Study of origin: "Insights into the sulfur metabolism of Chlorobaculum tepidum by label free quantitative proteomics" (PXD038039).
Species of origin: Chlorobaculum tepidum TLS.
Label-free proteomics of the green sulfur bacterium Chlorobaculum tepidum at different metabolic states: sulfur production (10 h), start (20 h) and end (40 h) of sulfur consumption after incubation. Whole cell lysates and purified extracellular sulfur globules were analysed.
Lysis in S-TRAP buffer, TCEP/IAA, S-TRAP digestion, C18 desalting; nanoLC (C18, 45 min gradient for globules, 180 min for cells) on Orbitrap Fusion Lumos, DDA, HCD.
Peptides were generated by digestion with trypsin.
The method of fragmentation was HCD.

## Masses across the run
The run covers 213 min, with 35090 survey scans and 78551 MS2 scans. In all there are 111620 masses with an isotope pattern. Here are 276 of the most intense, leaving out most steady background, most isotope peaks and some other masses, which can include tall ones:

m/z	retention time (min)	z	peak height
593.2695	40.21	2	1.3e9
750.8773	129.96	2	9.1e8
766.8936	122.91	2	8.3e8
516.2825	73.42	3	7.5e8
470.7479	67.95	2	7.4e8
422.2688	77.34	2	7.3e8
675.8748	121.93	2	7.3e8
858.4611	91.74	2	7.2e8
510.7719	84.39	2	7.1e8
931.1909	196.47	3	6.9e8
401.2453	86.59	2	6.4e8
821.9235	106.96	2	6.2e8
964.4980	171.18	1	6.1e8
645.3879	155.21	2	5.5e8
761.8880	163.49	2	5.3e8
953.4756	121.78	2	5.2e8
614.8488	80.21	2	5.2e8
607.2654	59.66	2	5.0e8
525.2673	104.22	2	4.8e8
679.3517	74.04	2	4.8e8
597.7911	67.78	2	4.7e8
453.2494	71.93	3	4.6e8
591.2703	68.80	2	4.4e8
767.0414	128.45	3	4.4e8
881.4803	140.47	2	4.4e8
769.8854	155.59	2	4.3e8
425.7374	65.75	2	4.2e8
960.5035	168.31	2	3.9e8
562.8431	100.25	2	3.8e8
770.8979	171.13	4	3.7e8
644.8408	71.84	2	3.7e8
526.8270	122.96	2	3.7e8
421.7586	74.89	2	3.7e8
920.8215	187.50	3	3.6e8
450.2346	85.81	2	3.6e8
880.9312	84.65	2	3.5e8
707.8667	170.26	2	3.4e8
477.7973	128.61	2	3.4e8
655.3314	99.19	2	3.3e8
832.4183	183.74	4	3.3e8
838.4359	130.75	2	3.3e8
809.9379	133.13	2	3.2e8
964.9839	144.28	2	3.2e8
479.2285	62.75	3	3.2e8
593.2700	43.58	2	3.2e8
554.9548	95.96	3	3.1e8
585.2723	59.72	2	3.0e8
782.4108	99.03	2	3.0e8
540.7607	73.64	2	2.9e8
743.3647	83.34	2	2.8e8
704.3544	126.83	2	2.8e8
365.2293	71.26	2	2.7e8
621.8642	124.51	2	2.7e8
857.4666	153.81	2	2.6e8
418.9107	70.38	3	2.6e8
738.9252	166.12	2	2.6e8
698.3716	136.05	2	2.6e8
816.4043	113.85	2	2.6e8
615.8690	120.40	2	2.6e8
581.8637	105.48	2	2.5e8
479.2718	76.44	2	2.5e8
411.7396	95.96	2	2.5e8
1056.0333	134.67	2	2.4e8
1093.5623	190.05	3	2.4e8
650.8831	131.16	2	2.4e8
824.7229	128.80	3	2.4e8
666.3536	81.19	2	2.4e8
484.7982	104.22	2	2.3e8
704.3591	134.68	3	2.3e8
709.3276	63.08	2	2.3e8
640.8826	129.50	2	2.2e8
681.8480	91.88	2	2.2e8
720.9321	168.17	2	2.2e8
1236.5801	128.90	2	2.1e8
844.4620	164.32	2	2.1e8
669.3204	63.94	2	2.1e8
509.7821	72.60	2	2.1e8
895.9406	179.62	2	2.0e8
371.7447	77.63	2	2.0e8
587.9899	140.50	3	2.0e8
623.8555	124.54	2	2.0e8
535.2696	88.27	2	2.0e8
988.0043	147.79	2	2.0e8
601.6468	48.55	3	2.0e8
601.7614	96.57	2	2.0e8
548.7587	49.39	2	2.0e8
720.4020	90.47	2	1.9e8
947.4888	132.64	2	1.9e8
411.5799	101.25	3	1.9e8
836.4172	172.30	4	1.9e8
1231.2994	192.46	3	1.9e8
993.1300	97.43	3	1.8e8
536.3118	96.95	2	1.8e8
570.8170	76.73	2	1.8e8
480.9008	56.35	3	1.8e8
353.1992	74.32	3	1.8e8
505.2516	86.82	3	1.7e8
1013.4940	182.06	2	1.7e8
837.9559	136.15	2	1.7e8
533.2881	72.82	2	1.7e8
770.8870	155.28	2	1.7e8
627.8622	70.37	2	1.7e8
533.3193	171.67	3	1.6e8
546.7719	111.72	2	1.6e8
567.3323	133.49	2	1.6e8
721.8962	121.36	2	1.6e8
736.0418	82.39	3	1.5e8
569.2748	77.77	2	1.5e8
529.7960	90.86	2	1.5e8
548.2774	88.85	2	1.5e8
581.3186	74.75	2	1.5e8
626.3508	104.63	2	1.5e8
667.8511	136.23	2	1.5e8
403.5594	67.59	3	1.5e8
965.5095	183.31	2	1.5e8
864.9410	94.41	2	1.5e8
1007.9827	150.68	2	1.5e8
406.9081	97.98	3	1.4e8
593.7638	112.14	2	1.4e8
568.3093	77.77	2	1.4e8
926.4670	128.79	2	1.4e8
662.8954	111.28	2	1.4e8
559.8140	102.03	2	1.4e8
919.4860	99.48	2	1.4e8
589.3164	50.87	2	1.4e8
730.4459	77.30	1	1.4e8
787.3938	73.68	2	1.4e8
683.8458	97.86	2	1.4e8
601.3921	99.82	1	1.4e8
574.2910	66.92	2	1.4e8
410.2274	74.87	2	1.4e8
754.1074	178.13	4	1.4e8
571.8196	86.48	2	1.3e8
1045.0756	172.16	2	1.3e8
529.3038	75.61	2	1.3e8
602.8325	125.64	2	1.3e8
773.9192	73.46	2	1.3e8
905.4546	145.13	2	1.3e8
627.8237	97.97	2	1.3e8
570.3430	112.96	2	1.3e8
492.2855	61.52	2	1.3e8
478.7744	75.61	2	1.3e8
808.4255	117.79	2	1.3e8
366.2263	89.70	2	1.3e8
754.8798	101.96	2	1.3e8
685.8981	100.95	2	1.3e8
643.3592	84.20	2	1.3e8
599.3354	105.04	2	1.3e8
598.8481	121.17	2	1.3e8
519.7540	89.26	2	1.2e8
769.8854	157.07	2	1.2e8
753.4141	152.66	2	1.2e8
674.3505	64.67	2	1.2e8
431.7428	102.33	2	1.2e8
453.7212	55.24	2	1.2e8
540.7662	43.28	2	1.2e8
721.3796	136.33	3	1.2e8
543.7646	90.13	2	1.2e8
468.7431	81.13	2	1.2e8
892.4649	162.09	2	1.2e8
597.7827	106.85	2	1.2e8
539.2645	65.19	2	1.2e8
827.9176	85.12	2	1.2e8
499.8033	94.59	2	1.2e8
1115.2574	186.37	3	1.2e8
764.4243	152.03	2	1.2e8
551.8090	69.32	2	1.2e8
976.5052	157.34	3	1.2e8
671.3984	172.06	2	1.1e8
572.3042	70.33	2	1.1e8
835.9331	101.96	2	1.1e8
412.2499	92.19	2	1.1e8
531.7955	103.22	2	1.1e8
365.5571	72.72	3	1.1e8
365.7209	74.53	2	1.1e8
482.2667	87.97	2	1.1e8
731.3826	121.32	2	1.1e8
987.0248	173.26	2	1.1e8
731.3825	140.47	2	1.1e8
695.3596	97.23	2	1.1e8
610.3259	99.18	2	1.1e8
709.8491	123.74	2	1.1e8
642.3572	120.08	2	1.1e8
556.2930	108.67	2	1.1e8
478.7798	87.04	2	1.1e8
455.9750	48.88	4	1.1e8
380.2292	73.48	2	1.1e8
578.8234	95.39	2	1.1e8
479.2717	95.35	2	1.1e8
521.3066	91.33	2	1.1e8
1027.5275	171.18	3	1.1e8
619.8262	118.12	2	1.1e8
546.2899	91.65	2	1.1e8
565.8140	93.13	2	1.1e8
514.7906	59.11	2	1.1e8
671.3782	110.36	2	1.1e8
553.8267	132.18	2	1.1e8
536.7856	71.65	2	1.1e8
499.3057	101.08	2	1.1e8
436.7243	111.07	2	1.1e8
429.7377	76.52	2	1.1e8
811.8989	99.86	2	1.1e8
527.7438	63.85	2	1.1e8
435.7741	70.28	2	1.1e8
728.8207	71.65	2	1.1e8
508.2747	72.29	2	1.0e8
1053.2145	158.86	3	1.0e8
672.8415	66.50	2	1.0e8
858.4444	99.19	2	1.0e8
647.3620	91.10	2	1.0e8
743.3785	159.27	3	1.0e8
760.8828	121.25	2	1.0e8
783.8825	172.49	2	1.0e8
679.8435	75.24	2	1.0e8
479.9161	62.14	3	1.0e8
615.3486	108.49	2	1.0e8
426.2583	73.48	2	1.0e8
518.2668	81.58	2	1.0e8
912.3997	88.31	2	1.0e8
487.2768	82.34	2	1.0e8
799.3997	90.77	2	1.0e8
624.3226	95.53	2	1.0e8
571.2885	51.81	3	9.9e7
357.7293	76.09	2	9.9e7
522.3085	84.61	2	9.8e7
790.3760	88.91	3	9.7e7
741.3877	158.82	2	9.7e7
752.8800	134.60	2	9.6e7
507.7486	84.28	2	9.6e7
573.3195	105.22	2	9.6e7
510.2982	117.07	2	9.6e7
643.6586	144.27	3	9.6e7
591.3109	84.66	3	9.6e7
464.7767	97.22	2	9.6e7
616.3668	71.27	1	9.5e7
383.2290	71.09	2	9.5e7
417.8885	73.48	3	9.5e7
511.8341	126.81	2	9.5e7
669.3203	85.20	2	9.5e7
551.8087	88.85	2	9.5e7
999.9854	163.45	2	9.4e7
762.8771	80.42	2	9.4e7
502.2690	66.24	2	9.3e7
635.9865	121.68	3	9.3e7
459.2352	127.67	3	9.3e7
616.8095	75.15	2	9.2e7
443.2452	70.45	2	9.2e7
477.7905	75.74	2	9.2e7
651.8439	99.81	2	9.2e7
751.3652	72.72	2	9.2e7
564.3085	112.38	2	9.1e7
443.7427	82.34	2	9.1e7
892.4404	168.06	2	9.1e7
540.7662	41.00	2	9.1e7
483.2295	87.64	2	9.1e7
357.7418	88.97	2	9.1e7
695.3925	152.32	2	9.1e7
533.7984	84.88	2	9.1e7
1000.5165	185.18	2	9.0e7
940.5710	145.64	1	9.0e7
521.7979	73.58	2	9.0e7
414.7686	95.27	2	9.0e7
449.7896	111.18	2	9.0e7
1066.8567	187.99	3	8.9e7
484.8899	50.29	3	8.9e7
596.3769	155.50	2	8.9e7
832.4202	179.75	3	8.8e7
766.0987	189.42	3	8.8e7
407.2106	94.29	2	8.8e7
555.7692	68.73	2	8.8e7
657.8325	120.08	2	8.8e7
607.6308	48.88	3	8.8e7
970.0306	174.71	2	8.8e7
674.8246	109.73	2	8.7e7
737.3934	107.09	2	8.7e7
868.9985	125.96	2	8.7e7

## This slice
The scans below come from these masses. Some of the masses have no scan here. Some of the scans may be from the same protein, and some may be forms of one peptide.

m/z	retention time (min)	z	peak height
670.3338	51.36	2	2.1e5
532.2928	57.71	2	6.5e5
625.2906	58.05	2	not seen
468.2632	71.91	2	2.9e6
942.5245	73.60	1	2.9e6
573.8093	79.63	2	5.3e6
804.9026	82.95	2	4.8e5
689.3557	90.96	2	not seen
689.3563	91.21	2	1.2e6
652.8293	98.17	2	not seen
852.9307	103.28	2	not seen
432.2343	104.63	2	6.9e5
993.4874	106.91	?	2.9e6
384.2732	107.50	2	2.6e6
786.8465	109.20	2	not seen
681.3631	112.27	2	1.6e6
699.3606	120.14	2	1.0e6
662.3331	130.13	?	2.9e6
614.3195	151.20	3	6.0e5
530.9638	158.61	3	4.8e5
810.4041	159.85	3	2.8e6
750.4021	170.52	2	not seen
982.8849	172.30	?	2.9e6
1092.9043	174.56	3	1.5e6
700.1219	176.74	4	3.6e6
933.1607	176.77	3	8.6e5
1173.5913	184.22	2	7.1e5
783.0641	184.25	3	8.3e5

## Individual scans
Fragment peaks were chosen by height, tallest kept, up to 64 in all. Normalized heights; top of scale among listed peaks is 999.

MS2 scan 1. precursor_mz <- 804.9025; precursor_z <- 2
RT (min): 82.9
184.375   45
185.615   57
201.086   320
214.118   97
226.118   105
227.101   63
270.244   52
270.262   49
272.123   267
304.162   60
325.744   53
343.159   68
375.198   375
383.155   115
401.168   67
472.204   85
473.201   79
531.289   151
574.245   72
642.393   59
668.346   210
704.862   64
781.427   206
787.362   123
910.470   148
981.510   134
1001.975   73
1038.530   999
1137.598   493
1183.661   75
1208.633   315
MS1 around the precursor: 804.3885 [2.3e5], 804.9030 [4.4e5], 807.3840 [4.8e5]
Assigned peaks:
y2 +ER 304.162
y4 +QV 531.289
y5 +H 668.346
y6 +L 781.427
y7 +E 910.470
y8 +A 981.510
y9 +G 1038.530
y10 +V 1137.598
y11 +A 1208.633
y13++ +AE 704.862
b2 +EA 201.086
b3 +A 272.123
b4 +E 401.168
b5 +A 472.204
b4-H2O 383.155
int. AAEA 343.159
Putative peptide: EAAEAVGAELHQVER, 0.99
From: Dihydrofolate synthase/folylpolyglutamate synthase (folC, Q8KFQ9)

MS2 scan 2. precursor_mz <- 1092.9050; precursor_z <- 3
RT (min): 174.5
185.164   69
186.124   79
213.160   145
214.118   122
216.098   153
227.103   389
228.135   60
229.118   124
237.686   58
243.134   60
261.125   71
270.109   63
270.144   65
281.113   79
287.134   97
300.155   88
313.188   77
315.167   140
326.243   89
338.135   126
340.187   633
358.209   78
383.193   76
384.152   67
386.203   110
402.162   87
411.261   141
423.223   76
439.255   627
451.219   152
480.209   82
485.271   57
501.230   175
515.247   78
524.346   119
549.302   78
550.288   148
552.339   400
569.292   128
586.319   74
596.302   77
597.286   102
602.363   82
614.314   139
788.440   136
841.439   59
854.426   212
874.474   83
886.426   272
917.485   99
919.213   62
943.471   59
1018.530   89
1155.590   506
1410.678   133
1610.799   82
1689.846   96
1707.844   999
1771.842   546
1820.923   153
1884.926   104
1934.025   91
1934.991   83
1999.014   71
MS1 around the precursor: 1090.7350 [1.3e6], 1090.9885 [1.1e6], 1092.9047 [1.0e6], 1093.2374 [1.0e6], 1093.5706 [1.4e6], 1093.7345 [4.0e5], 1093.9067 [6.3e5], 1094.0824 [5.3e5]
Assigned peaks:
y6 602.363
y7 +W 788.440
y8 +E 917.485
y9 +T 1018.530
y10 +H 1155.590
y16 1771.842
y16++ 886.426
y17 +I 1884.926
b2 +LD 229.118
b3 +A 300.155
b5 +TN 515.247
b6 +V 614.314
b8 +VQ 841.439
y3-NH3 358.209
y10-H2O++ 569.292
y13-CH4SO 1410.678
y15-CH4SO 1610.799
y16-CH4SO 1707.844
y16-CH4SO++ 854.426
y17-CH4SO 1820.923
b4-H2O 383.193
b6-H2O 596.302
b6-NH3 597.286
a6 586.319
int. LGG 228.135
int. ATN 287.134
int. NVV 313.188
int. TNV 315.167
int. IVI 326.243
int. PEI 340.187
int. ATNV 386.203
int. DATN 402.162
int. IIPS 411.261
int. PEIV 439.255
int. PEIVI 552.339
Putative peptide: LDATNVVQPEIVIIPSIGM(ox)DHTEWLGGSLR, 0.90
From: Dihydrofolate synthase/folylpolyglutamate synthase (folC, Q8KFQ9)

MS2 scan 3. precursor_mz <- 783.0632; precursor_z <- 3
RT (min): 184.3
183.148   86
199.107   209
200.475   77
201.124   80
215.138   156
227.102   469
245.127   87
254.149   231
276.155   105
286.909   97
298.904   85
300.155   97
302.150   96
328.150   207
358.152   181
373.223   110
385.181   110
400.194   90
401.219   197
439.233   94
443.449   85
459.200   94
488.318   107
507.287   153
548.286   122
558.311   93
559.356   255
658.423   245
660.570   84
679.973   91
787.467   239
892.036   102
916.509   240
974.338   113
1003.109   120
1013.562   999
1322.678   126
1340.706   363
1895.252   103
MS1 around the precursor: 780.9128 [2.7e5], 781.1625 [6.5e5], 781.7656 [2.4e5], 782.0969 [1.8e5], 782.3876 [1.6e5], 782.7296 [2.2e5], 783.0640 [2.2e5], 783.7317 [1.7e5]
Assigned peaks:
y4 488.318
y5 +A 559.356
y6 +V 658.423
y7 +E 787.467
y8 +E 916.509
y9 +P 1013.562
y9++ 507.287
y12 +PET 1340.706
b3 +NGW 358.152
b4 +T 459.200
int. TP 199.107
int. SL 201.124
int. PE 227.102
int. FP 245.127
int. PGV 254.149
int. EVA 300.155
int. PET 328.150
int. PGVF 401.219
int. PGVFF 548.286
Putative peptide: NGWTPGVFFPETPEEVASLLR isolated at M+1, 0.90
From: Oxidoreductase, FAD-binding (CT0565, Q8KEW7)

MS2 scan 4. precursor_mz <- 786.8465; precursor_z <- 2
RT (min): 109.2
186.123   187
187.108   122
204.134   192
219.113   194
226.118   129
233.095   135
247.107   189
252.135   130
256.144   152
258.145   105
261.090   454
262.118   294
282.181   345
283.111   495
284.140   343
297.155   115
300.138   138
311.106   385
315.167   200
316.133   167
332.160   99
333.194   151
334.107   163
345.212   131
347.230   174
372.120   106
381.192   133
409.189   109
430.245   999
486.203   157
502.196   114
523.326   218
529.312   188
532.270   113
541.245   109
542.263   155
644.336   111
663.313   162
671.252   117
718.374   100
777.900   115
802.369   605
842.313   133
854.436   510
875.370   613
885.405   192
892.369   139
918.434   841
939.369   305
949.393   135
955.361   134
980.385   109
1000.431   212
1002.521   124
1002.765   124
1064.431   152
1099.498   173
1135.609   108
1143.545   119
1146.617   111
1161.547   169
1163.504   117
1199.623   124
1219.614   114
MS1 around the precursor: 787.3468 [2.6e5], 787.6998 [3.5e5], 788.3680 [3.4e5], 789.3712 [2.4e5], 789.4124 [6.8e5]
Assigned peaks:
y2 +WK 333.194
y3 +P 430.245
y4 +V 529.312
y5 +D 644.336
y10 1161.547
b2 +M(ox)Y 311.106
y7-H2O 854.436
y10-H2O 1143.545
b2-CH4SO 247.107
b9-CH4SO 980.385
a2 283.111
Putative peptide: M(ox)YTDSSDIDVPWK, 0.99
From: PNPLA domain-containing protein (CT1556, Q8KC70)

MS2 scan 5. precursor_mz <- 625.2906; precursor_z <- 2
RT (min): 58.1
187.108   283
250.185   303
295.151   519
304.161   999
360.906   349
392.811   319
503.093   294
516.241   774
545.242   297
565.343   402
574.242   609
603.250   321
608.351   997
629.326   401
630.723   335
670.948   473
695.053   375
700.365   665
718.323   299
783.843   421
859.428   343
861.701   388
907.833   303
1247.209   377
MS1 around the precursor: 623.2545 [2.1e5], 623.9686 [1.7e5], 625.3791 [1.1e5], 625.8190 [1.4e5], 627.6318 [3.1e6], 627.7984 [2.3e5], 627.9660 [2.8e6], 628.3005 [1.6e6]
Assigned peaks:
y2 +ER 304.161
y4 +PD 516.241
y5 +L 629.326
y6 +A 700.365
b2 +VS 187.108
b6-H2O 603.250
Putative peptide: VSTDM(ox)ALPDER, 0.99
From: Oxidoreductase, FAD-binding (CT0565, Q8KEW7)

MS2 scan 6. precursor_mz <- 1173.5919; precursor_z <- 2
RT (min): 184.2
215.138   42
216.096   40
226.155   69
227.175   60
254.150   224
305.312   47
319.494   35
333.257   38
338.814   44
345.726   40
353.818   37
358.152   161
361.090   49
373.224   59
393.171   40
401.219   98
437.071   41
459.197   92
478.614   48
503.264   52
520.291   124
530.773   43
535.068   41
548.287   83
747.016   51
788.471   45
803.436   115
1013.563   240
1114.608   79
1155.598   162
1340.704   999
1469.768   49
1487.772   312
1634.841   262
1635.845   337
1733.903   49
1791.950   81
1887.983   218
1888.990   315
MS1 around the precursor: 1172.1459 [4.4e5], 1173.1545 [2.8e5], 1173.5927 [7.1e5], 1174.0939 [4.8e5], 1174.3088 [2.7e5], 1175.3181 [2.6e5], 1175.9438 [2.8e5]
Assigned peaks:
y9 1013.563
y10 +T 1114.608
y12 +PE 1340.704
y13 +F 1487.772
y14 +F 1634.841
y15 +V 1733.903
y17 +PG 1887.983
b3 +NGW 358.152
b4 +T 459.197
y13-H2O 1469.768
int. LL 227.175
int. PGV 254.150
int. PGVF 401.219
int. PGVFF 548.287
y14 13C 1635.845
y17 13C 1888.990
Putative peptide: NGWTPGVFFPETPEEVASLLR, 0.90
From: Oxidoreductase, FAD-binding (CT0565, Q8KEW7)

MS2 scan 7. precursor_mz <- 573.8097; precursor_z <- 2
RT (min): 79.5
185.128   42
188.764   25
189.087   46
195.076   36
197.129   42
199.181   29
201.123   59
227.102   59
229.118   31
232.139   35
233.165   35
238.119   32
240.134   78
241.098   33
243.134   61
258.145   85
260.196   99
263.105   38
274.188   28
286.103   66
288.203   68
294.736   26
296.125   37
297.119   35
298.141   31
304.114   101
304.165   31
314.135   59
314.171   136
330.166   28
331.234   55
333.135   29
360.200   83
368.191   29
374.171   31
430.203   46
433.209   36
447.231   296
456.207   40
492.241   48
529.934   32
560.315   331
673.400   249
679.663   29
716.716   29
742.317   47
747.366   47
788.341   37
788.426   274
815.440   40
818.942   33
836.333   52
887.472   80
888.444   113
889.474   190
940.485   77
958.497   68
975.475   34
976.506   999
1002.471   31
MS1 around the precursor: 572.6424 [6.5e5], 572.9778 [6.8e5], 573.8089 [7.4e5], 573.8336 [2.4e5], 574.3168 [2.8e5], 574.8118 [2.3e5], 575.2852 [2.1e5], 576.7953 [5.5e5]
Assigned peaks:
y3 +GQR 360.200
y4 +S 447.231
y5 +L 560.315
y6 +L 673.400
y7 +D 788.426
y8 +T 889.474
y9 +S 976.506
b3 +AVS 258.145
y4-NH3 430.203
y9-H2O 958.497
b3-H2O 240.134
b5-H2O 456.207
int. ST 189.087
int. LS 201.123
int. DL 229.118
int. STD-H2O 286.103
int. STD 304.114
int. TDL 330.166
Putative peptide: AVSTDLLSGQR, 0.99
From: PNPLA domain-containing protein (CT1556, Q8KC70)

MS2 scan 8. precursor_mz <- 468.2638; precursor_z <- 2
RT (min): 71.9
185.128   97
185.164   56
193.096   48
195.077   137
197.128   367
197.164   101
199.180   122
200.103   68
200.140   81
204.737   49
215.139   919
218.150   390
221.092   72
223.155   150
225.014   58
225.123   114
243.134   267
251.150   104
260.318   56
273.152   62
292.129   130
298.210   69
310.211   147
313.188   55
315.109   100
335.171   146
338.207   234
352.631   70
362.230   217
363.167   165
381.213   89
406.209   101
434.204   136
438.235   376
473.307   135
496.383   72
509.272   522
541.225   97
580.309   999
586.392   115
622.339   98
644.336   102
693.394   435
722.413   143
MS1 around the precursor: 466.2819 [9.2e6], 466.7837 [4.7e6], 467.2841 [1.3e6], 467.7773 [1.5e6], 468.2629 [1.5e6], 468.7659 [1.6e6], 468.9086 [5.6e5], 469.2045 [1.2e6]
Assigned peaks:
y2 +AK 218.150
y3 +Y 381.213
y4 +G 438.235
y5 +A 509.272
y6 +A 580.309
y7 +I 693.394
b2 +EL 243.134
y2-H2O 200.140
b2-H2O 225.123
b3-H2O 338.207
a2 215.139
int. IA 185.128
int. GY-CO 193.096
int. AAG 200.103
int. GY 221.092
int. AGY 292.129
int. LIA 298.210
int. IAAG 313.188
int. AAGY 363.167
Putative peptide: ELIAAGYAK, 0.99
From: PNPLA domain-containing protein (CT1556, Q8KC70)

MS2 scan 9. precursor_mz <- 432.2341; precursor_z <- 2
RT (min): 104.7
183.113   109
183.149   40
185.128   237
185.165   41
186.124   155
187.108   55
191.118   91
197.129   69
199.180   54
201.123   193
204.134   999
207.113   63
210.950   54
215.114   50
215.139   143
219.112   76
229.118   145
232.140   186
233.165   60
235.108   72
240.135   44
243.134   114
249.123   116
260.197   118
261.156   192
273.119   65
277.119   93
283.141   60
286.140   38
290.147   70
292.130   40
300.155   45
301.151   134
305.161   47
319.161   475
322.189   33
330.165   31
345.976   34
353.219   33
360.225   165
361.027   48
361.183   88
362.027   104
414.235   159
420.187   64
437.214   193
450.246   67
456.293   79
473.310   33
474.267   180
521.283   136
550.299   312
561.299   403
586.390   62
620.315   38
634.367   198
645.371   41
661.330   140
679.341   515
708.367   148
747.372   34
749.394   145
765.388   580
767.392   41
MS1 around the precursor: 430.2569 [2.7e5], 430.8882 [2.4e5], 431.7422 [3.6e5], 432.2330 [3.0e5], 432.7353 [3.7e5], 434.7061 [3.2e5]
Assigned peaks:
y2 +DR 290.147
y3 +F 437.214
y4 +L 550.299
y5 +E 679.341
b2 +AL 185.128
y2-NH3 273.119
y3-NH3 420.187
y5-H2O 661.330
Putative peptide: ALELFDR, 0.99
From: Oxidoreductase, FAD-binding (CT0565, Q8KEW7)

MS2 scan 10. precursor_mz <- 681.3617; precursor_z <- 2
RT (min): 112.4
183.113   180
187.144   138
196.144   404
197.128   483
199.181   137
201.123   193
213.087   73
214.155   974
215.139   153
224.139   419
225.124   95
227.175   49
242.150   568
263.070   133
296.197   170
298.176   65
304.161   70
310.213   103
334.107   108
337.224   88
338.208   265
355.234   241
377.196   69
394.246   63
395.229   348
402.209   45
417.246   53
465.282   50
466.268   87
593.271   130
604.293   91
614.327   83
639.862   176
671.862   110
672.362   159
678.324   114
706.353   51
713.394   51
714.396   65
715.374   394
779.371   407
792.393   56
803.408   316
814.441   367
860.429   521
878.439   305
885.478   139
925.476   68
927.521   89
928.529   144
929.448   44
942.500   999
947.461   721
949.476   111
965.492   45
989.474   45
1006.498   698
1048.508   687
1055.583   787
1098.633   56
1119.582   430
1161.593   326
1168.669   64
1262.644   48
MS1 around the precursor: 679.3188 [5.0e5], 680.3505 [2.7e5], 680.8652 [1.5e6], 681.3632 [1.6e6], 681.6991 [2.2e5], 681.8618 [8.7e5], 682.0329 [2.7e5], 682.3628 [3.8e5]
Assigned peaks:
y3 +AMR 377.196
y5 +SE 593.271
y6 +L 706.353
y7 +P 803.408
y7++ 402.209
y8 +G 860.429
y9 +S 947.461
y10 +T 1048.508
y11 +L 1161.593
y12 +T 1262.644
b2 +VT 201.123
y9-H2O 929.448
b2-H2O 183.113
b3-H2O 296.197
int. PLS 298.176
Putative peptide: VTLTSGPLSEAMR, 0.99
From: PNPLA domain-containing protein (CT1556, Q8KC70)
Likely co-fragmented peptide: QLIGAVTNM(ox)IER, charge 2, m/z 680.86; its peaks: b2 242.150, y2 304.161, b3 355.234, y3 417.246, y5 678.324, y6 779.371, y7 878.439, y8 949.476, y9 1006.498, y10 1119.582

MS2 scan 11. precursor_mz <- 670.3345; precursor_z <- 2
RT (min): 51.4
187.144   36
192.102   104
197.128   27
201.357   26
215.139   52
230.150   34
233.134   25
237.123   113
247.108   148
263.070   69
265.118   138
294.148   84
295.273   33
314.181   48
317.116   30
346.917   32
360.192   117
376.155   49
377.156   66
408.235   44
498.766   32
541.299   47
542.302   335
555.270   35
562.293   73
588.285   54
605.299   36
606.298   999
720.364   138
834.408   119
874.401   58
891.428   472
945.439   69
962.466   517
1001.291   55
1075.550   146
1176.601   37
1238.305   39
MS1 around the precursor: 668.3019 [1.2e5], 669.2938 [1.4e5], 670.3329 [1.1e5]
Assigned peaks:
y6 562.293
y8 +GT 720.364
y9 +N 834.408
y10 +G 891.428
y11 +A 962.466
y12 +I 1075.550
y13 +T 1176.601
b2 +YT 265.118
y10-NH3 874.401
y11-NH3 945.439
b2-H2O 247.108
b3-H2O 360.192
a2 237.123
int. TI-CO 187.144
int. TI-H2O 197.128
int. TI 215.139
Putative peptide: YTIAGNGTGTTGAR, 0.99
From: Oxidoreductase, FAD-binding (CT0565, Q8KEW7)

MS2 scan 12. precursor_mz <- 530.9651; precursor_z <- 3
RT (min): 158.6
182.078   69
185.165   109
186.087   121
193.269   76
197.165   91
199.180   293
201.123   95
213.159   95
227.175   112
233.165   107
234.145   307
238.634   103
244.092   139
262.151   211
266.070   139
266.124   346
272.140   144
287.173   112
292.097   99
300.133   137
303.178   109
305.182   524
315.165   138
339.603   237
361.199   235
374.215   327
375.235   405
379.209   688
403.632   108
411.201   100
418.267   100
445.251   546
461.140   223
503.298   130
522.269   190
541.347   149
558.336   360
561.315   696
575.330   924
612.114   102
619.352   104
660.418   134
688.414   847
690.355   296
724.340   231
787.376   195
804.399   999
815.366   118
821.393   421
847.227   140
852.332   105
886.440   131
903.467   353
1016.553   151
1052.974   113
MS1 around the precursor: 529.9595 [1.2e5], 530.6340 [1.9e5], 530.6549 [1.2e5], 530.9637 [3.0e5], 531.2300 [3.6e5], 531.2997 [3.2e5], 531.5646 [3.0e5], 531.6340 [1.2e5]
Assigned peaks:
y2 +SR 262.151
y3 +L 375.235
y4 +W 561.315
y5 +E 690.355
y6 +N 804.399
y7 +V 903.467
y8 +L 1016.553
b2 +HQ 266.124
b3 +L 379.209
b4++ +P 238.634
b5 +V 575.330
b6 +L 688.414
y6-NH3 787.376
y7-NH3 886.440
b3-H2O 361.199
a6 660.418
int. VL-CO 185.165
int. LS 201.123
int. VL 213.159
int. NE 244.092
Putative peptide: HQLPVLVNEWLSR, 0.99
From: Oxidoreductase, FAD-binding (CT0565, Q8KEW7)

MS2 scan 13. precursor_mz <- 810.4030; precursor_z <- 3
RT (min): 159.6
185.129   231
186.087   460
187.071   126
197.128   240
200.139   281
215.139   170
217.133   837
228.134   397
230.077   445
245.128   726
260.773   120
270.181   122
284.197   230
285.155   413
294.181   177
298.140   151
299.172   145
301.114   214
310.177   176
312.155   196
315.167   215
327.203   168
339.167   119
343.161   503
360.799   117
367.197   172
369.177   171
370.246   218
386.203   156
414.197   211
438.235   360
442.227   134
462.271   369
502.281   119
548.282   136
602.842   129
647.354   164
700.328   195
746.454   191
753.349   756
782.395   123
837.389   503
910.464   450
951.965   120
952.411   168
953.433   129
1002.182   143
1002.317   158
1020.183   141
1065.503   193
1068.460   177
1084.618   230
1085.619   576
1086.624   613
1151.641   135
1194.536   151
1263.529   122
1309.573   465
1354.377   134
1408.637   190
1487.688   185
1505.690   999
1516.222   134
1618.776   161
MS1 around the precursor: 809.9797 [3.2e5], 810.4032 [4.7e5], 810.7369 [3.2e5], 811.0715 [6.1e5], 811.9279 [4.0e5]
Assigned peaks:
y2 +YK 310.177
y3 +G 367.197
y4 +A 438.235
y6 +FD 700.328
y7 +H 837.389
y8 +D 952.411
y9 +L 1065.503
y10 +E 1194.536
y11 +D 1309.573
y12 +V 1408.637
y13 +P 1505.690
y13++ 753.349
y14 +L 1618.776
y17++ +VAN 951.965
b2 +LA 185.129
b5 +DGG 414.197
y13-H2O 1487.688
b4-H2O 339.167
a5 386.203
int. GGL 228.134
int. DGG 230.077
int. GLV 270.181
int. LVA 284.197
int. VAN 285.155
int. ANL 299.172
int. ADGG 301.114
int. PVD 312.155
int. GGLV 327.203
int. DGGL 343.161
Putative peptide: LADGGLVANLPVDELDHFDAGYK, 0.99
From: PNPLA domain-containing protein (CT1556, Q8KC70)

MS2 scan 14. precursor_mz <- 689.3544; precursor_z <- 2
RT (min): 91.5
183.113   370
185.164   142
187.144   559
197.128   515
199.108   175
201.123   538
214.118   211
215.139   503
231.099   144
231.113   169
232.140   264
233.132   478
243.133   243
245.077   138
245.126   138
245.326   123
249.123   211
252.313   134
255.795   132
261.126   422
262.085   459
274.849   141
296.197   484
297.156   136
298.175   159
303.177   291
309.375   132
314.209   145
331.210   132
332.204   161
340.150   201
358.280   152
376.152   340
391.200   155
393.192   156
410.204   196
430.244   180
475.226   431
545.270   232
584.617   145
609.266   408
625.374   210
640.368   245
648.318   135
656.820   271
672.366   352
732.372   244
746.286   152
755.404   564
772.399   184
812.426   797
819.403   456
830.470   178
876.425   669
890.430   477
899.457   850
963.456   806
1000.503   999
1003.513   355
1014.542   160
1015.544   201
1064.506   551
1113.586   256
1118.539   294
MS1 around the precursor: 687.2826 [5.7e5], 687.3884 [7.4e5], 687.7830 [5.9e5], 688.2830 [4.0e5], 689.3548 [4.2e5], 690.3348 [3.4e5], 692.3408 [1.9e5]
Against scan 10, this peptide measures about 15.99 Da heavier. The peaks in common include scan 10's b2. Moved by the same mass, divided by the ion's charge: that scan's y5 to 609.266, y7 to 819.403, y7++ to 410.204, y8 to 876.425, y9 to 963.456.
Assigned peaks:
y3 +AM(ox)R 393.192
y5 +SE 609.266
y7 +PL 819.403
y7++ 410.204
y8 +G 876.425
y9 +S 963.456
y10 +T 1064.506
b2 +VT 201.123
b3 +L 314.209
y5-CH4SO 545.270
y7-CH4SO 755.404
y8-CH4SO 812.426
y9-CH4SO 899.457
y10-CH4SO 1000.503
y11-CH4SO 1113.586
b2-H2O 183.113
b3-H2O 296.197
int. PLS 298.175
Putative peptide: VTLTSGPLSEAM(ox)R, 0.99
From: PNPLA domain-containing protein (CT1556, Q8KC70)

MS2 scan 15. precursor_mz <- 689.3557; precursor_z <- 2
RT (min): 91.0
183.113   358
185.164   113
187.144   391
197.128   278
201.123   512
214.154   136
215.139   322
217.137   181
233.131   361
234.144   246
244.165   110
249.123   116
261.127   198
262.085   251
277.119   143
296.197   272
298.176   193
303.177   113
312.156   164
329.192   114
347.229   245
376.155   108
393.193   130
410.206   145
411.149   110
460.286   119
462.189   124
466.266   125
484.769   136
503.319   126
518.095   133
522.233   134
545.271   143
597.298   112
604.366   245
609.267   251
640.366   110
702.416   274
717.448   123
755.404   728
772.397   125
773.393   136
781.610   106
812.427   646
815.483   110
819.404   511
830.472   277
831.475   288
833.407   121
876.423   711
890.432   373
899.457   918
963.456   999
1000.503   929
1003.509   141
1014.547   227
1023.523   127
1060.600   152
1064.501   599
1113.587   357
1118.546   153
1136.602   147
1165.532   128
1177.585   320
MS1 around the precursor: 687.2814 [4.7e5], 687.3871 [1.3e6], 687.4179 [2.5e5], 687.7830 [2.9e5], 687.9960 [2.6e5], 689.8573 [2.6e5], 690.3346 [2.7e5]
Same precursor as scan 14. The peaks in common include scan 14's b2, y3, y5, y7, y7++, y8, y9 and y10.
Assigned peaks:
y3 +AM(ox)R 393.193
y4 +E 522.233
y5 +S 609.267
y7 +PL 819.404
y7++ 410.206
y8 +G 876.423
y9 +S 963.456
y10 +T 1064.501
y11 +L 1177.585
b2 +VT 201.123
y3-CH4SO 329.192
y5-CH4SO 545.271
y7-CH4SO 755.404
y8-CH4SO 812.427
y9-CH4SO 899.457
y10-CH4SO 1000.503
y11-CH4SO 1113.587
b2-H2O 183.113
b3-H2O 296.197
int. PLS 298.176
Putative peptide: VTLTSGPLSEAM(ox)R, 0.99
From: PNPLA domain-containing protein (CT1556, Q8KC70)

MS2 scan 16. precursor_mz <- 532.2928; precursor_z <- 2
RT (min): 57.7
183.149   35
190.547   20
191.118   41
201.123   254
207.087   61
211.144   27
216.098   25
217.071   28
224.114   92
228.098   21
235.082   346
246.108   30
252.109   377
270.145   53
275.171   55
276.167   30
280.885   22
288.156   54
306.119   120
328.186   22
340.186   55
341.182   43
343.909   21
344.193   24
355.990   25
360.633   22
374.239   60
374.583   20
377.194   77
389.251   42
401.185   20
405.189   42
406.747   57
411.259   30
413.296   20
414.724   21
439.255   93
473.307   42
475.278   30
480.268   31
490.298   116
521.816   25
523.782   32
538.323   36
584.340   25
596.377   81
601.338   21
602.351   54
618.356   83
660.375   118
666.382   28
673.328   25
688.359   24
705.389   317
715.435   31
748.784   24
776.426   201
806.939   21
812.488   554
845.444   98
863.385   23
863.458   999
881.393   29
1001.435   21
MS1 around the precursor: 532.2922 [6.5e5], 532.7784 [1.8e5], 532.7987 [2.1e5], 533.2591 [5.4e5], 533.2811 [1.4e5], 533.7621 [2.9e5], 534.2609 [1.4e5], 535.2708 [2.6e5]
Assigned peaks:
y2 +TR 276.167
y3 +L 389.251
y4 +T 490.298
y5 +Q 618.356
y6 +S 705.389
y7 +A 776.426
y8 +S 863.458
b2 +SL 201.123
b3 +S 288.156
y6-NH3 688.359
y6-H2O++ 344.193
y8-H2O 845.444
b3-H2O 270.145
b4-H2O 341.182
prec-NH3++ 523.782
int. SQ 216.098
int. SAS-H2O 228.098
int. SAS 246.108
Putative peptide: SLSASQTLTR, 0.99
From: PNPLA domain-containing protein (CT1556, Q8KC70)
Likely co-fragmented peptide: NHPIEVVGAK, charge 2, m/z 532.30; its peaks: b2 252.109, y3 275.171, y4 374.239, y5 473.307, y6 602.351, y7 715.435, y8 812.488

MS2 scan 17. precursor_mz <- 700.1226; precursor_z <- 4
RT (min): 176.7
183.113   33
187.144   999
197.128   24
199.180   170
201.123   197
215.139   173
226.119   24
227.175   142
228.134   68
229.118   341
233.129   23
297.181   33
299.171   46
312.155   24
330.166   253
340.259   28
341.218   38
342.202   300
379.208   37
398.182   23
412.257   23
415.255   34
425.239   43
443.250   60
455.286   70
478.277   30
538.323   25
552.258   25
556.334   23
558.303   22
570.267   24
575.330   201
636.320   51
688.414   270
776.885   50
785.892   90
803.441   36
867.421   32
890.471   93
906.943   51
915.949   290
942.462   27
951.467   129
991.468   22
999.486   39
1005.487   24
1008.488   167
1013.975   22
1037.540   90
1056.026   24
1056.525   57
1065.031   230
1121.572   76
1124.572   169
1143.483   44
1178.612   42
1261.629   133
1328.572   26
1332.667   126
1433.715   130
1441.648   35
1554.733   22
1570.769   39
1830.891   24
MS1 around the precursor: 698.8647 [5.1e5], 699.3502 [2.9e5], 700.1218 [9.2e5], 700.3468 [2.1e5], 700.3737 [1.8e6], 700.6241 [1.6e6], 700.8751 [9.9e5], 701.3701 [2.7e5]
Assigned peaks:
y3 +GFR 379.208
y4 +V 478.277
y5 +P 575.330
y6 +L 688.414
y7 +D 803.441
y8 +S 890.471
y9 +F 1037.540
y10 +S 1124.572
y11 +H 1261.629
y12 +A 1332.667
y13 +T 1433.715
y14 +H 1570.769
y14++ 785.892
y15++ +Y 867.421
y16 +P 1830.891
y16++ 915.949
y17++ +A 951.467
y18++ +N 1008.488
y19++ +L 1065.031
y20++ +I 1121.572
b2 +TI 215.139
b3 +D 330.166
b4 +L 443.250
b5 +L 556.334
y5-NH3 558.303
y14-H2O++ 776.885
y16-H2O++ 906.943
y17-H2O++ 942.462
y18-H2O++ 999.486
y19-H2O++ 1056.026
y19-NH3++ 1056.525
b2-H2O 197.128
b3-H2O 312.155
b4-H2O 425.239
b5-H2O 538.323
a2 187.144
a4 415.255
int. LL-CO 199.180
int. ID-CO 201.123
int. LL 227.175
int. LN 228.134
int. ID 229.118
int. LNA 299.171
int. LLI 340.259
int. ILN 341.218
int. IDL 342.202
int. PYH 398.182
int. ILNA 412.257
int. IDLL 455.286
int. PYHTA 570.267
Putative peptide: TIDLLILNAPYHTAHSFSDLPVGFR, 0.99
From: PNPLA domain-containing protein (CT1556, Q8KC70)

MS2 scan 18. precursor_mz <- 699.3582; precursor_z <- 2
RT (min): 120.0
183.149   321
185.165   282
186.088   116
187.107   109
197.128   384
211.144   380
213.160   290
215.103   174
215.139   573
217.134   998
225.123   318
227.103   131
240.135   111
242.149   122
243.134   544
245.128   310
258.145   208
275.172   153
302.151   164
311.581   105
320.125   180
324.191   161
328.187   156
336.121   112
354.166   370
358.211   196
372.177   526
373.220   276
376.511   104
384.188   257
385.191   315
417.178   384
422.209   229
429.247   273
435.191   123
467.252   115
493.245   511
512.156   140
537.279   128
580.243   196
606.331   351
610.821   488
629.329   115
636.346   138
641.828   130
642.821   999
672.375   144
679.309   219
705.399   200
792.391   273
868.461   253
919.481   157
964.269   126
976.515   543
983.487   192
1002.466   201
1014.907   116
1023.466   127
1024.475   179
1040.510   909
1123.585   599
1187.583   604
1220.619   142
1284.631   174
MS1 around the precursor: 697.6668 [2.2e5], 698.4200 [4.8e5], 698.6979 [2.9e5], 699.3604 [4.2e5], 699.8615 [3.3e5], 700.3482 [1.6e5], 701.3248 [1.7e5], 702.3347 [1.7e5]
Assigned peaks:
y2 +QK 275.172
y3 +M(ox) 422.209
y4 +A 493.245
y5 +I 606.331
y6 +V 705.399
y7 +Y 868.461
y8 +D 983.487
y9 +G 1040.510
y10 +F 1187.583
y11 +P 1284.631
y11++ 642.821
b2 +IP 211.144
b3 +F 358.211
b7 792.391
b9 +IA 976.515
y2-NH3 258.145
y4-CH4SO 429.247
y10-CH4SO 1123.585
y11-CH4SO++ 610.821
a2 183.149
int. PFG 302.151
int. FGD 320.125
int. GDY 336.121
int. PFGD 417.178
int. GDYV 435.191
int. PFGDY 580.243
int. PFGDYV 679.309
Putative peptide: IPFGDYVIAM(ox)QK, 0.99
From: Oxidoreductase, FAD-binding (CT0565, Q8KEW7)

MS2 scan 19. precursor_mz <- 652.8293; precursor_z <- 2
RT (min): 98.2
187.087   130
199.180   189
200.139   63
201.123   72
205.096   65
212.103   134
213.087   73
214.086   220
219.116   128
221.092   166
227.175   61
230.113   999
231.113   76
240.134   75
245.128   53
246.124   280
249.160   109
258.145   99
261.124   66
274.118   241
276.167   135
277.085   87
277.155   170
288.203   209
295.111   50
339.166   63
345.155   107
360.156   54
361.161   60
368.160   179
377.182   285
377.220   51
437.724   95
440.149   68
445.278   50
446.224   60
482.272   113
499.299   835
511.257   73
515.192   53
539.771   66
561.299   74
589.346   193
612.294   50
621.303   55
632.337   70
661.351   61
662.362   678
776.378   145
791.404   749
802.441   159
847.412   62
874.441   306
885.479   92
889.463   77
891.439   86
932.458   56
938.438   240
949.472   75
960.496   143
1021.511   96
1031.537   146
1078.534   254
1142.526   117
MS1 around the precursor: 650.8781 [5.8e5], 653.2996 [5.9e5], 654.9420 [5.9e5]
Assigned peaks:
y4 445.278
y6 +SE 661.351
y7 +D 776.378
y8 +L 889.463
y9 +A 960.496
y10 +A 1031.537
b2 +SW 274.118
b3 +A 345.155
y2-NH3 258.145
a2 246.124
Putative peptide: SWAALDSEGLQK, 0.90
From: Oxidoreductase, FAD-binding (CT0565, Q8KEW7)
Likely co-fragmented peptide: YGFM(ox)EYPNIR, charge 2, m/z 653.30; its peaks: b2 221.092, y2 288.203, b3 368.160, y4 499.299, b4 515.192, y5 662.362, y6 791.404, y7 938.438, y9 1142.526

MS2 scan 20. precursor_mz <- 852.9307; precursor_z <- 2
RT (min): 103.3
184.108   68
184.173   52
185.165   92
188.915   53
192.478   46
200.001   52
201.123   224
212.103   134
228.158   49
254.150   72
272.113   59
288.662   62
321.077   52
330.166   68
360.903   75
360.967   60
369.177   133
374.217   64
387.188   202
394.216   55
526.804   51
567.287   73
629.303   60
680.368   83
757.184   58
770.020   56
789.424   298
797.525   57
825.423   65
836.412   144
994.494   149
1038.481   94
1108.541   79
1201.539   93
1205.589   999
Assigned peaks:
y3 +QAR 374.217
y9 994.494
y10 +N 1108.541
y11 +P 1205.589
b2 +SI 201.123
b3 +E 330.166
b4 +G 387.188
b4-H2O 369.177
int. PN-CO 184.108
int. PN 212.103
Putative peptide: SIEGIPNSAGYIEQAR, 0.99
From: PNPLA domain-containing protein (CT1556, Q8KC70)

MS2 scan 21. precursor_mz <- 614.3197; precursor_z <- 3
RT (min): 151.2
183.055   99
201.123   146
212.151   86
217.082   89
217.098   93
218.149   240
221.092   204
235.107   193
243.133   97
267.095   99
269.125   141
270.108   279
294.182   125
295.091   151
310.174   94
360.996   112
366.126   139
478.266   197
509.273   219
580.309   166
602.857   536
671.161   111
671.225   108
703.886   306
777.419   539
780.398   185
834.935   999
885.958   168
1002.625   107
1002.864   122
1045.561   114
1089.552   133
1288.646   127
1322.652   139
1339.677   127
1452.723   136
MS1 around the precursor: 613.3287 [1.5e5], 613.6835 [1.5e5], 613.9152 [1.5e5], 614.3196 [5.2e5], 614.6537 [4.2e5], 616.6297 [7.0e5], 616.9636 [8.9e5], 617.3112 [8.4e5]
Relative to scan 8, this peptide measures about 905.42 Da heavier. Recurring here: scan 8's y2, y5 and y6.
Assigned peaks:
y2 +AK 218.149
y5 +AGY 509.273
y6 +A 580.309
y11++ 602.857
y13++ +SD 703.886
y14++ +F 777.419
y15++ +D 834.935
y2-NH3 201.123
b3-H2O 270.108
int. TD 217.082
int. FS-H2O 217.098
int. GY 221.092
int. FS 235.107
int. EL 243.133
Putative peptide: ATDFSDIRELIAAGYAK, 0.90
From: PNPLA domain-containing protein (CT1556, Q8KC70)

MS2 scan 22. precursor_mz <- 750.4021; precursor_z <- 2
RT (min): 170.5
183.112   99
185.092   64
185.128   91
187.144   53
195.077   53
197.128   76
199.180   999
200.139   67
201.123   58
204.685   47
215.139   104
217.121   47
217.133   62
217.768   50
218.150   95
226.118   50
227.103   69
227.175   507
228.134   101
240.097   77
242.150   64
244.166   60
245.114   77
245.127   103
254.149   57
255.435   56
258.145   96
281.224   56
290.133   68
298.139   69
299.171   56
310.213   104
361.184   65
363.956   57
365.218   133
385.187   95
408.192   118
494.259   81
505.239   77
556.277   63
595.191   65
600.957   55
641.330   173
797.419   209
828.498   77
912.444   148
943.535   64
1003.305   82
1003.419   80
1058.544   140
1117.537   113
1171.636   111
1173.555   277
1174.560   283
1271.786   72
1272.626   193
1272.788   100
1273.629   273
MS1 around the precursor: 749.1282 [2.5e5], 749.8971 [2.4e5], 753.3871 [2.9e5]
Assigned peaks: -
Putative peptide: no reliable match
A peptide near this m/z would explain some peaks: LIVGGFDGVFEFAK, charge 2, m/z 749.90; its peaks: y2 218.150, b2 227.175, y3 365.218, y4 494.259, y5 641.330, y7 797.419, y8 912.444, y11 1173.555, y12 1272.626

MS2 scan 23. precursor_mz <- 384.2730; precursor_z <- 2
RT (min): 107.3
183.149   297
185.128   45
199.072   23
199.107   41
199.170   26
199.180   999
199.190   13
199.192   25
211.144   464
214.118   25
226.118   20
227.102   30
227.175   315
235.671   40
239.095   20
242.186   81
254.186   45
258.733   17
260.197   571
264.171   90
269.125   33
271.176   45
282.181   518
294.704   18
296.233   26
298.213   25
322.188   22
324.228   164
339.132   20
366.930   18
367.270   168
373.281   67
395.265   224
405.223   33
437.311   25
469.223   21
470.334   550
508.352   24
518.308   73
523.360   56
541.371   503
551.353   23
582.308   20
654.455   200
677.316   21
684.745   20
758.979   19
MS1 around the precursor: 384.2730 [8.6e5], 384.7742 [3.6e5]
Assigned peaks:
y2 +IK 260.197
y3 +I 373.281
y4 +P 470.334
y4++ 235.671
y5 +A 541.371
y6 +L 654.455
b2 +LL 227.175
b3 +A 298.213
b4 +P 395.265
b5 +I 508.352
y2-H2O 242.186
a2 199.180
a4 367.270
int. PI-CO 183.149
int. LA 185.128
int. PI 211.144
int. LAP 282.181
int. PII 324.228
Putative peptide: LLAPIIK, 0.99
From: PNPLA domain-containing protein (CT1556, Q8KC70)

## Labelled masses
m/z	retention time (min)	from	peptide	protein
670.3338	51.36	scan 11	YTIAGNGTGTTGAR	Oxidoreductase, FAD-binding (Q8KEW7)
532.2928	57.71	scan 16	SLSASQTLTR	PNPLA domain-containing protein (Q8KC70)
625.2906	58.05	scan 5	VSTDM(ox)ALPDER	Oxidoreductase, FAD-binding (Q8KEW7)
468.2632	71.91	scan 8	ELIAAGYAK	PNPLA domain-containing protein (Q8KC70)
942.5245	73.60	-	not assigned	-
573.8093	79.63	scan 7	AVSTDLLSGQR	PNPLA domain-containing protein (Q8KC70)
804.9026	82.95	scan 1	EAAEAVGAELHQVER	folC
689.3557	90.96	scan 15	VTLTSGPLSEAM(ox)R	PNPLA domain-containing protein (Q8KC70)
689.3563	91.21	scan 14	VTLTSGPLSEAM(ox)R	PNPLA domain-containing protein (Q8KC70)
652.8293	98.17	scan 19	SWAALDSEGLQK	Oxidoreductase, FAD-binding (Q8KEW7)
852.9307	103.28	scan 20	SIEGIPNSAGYIEQAR	PNPLA domain-containing protein (Q8KC70)
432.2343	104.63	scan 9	ALELFDR	Oxidoreductase, FAD-binding (Q8KEW7)
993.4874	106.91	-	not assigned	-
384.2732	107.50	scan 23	LLAPIIK	PNPLA domain-containing protein (Q8KC70)
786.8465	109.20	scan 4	M(ox)YTDSSDIDVPWK	PNPLA domain-containing protein (Q8KC70)
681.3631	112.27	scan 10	VTLTSGPLSEAMR	PNPLA domain-containing protein (Q8KC70)
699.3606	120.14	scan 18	IPFGDYVIAM(ox)QK	Oxidoreductase, FAD-binding (Q8KEW7)
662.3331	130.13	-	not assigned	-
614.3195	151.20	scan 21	ATDFSDIRELIAAGYAK	PNPLA domain-containing protein (Q8KC70)
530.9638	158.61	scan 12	HQLPVLVNEWLSR	Oxidoreductase, FAD-binding (Q8KEW7)
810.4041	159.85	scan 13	LADGGLVANLPVDELDHFDAGYK	PNPLA domain-containing protein (Q8KC70)
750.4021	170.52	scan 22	not assigned	-
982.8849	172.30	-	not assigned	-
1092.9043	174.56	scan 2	LDATNVVQPEIVIIPSIGM(ox)DHTEWLGGSLR	folC
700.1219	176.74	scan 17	TIDLLILNAPYHTAHSFSDLPVGFR	PNPLA domain-containing protein (Q8KC70)
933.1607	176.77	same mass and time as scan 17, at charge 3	TIDLLILNAPYHTAHSFSDLPVGFR	PNPLA domain-containing protein (Q8KC70)
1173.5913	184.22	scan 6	NGWTPGVFFPETPEEVASLLR	Oxidoreductase, FAD-binding (Q8KEW7)
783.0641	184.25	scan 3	NGWTPGVFFPETPEEVASLLR isolated at M+1	Oxidoreductase, FAD-binding (Q8KEW7)

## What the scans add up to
- Scans 1 and 2: 2 peptides of Dihydrofolate synthase/folylpolyglutamate synthase (folC, Q8KFQ9). These scans cover residues 101-130 and 162-176 of its 392 residues.
- Scans 3, 5, 6, 9, 11, 12, 18 and 19: 7 peptides of Oxidoreductase, FAD-binding (CT0565, Q8KEW7). These scans cover residues 22-42, 51-76, 273-279, 332-343, 349-361 and 367-377 of its 494 residues.
- Scans 4, 7, 8, 10, 13, 14, 15, 16, 17, 20, 21 and 23: 10 peptides of PNPLA domain-containing protein (CT1556, Q8KC70). These scans cover residues 112-170, 189-211, 220-232, 266-282, 285-291 and 310-325 of its 870 residues.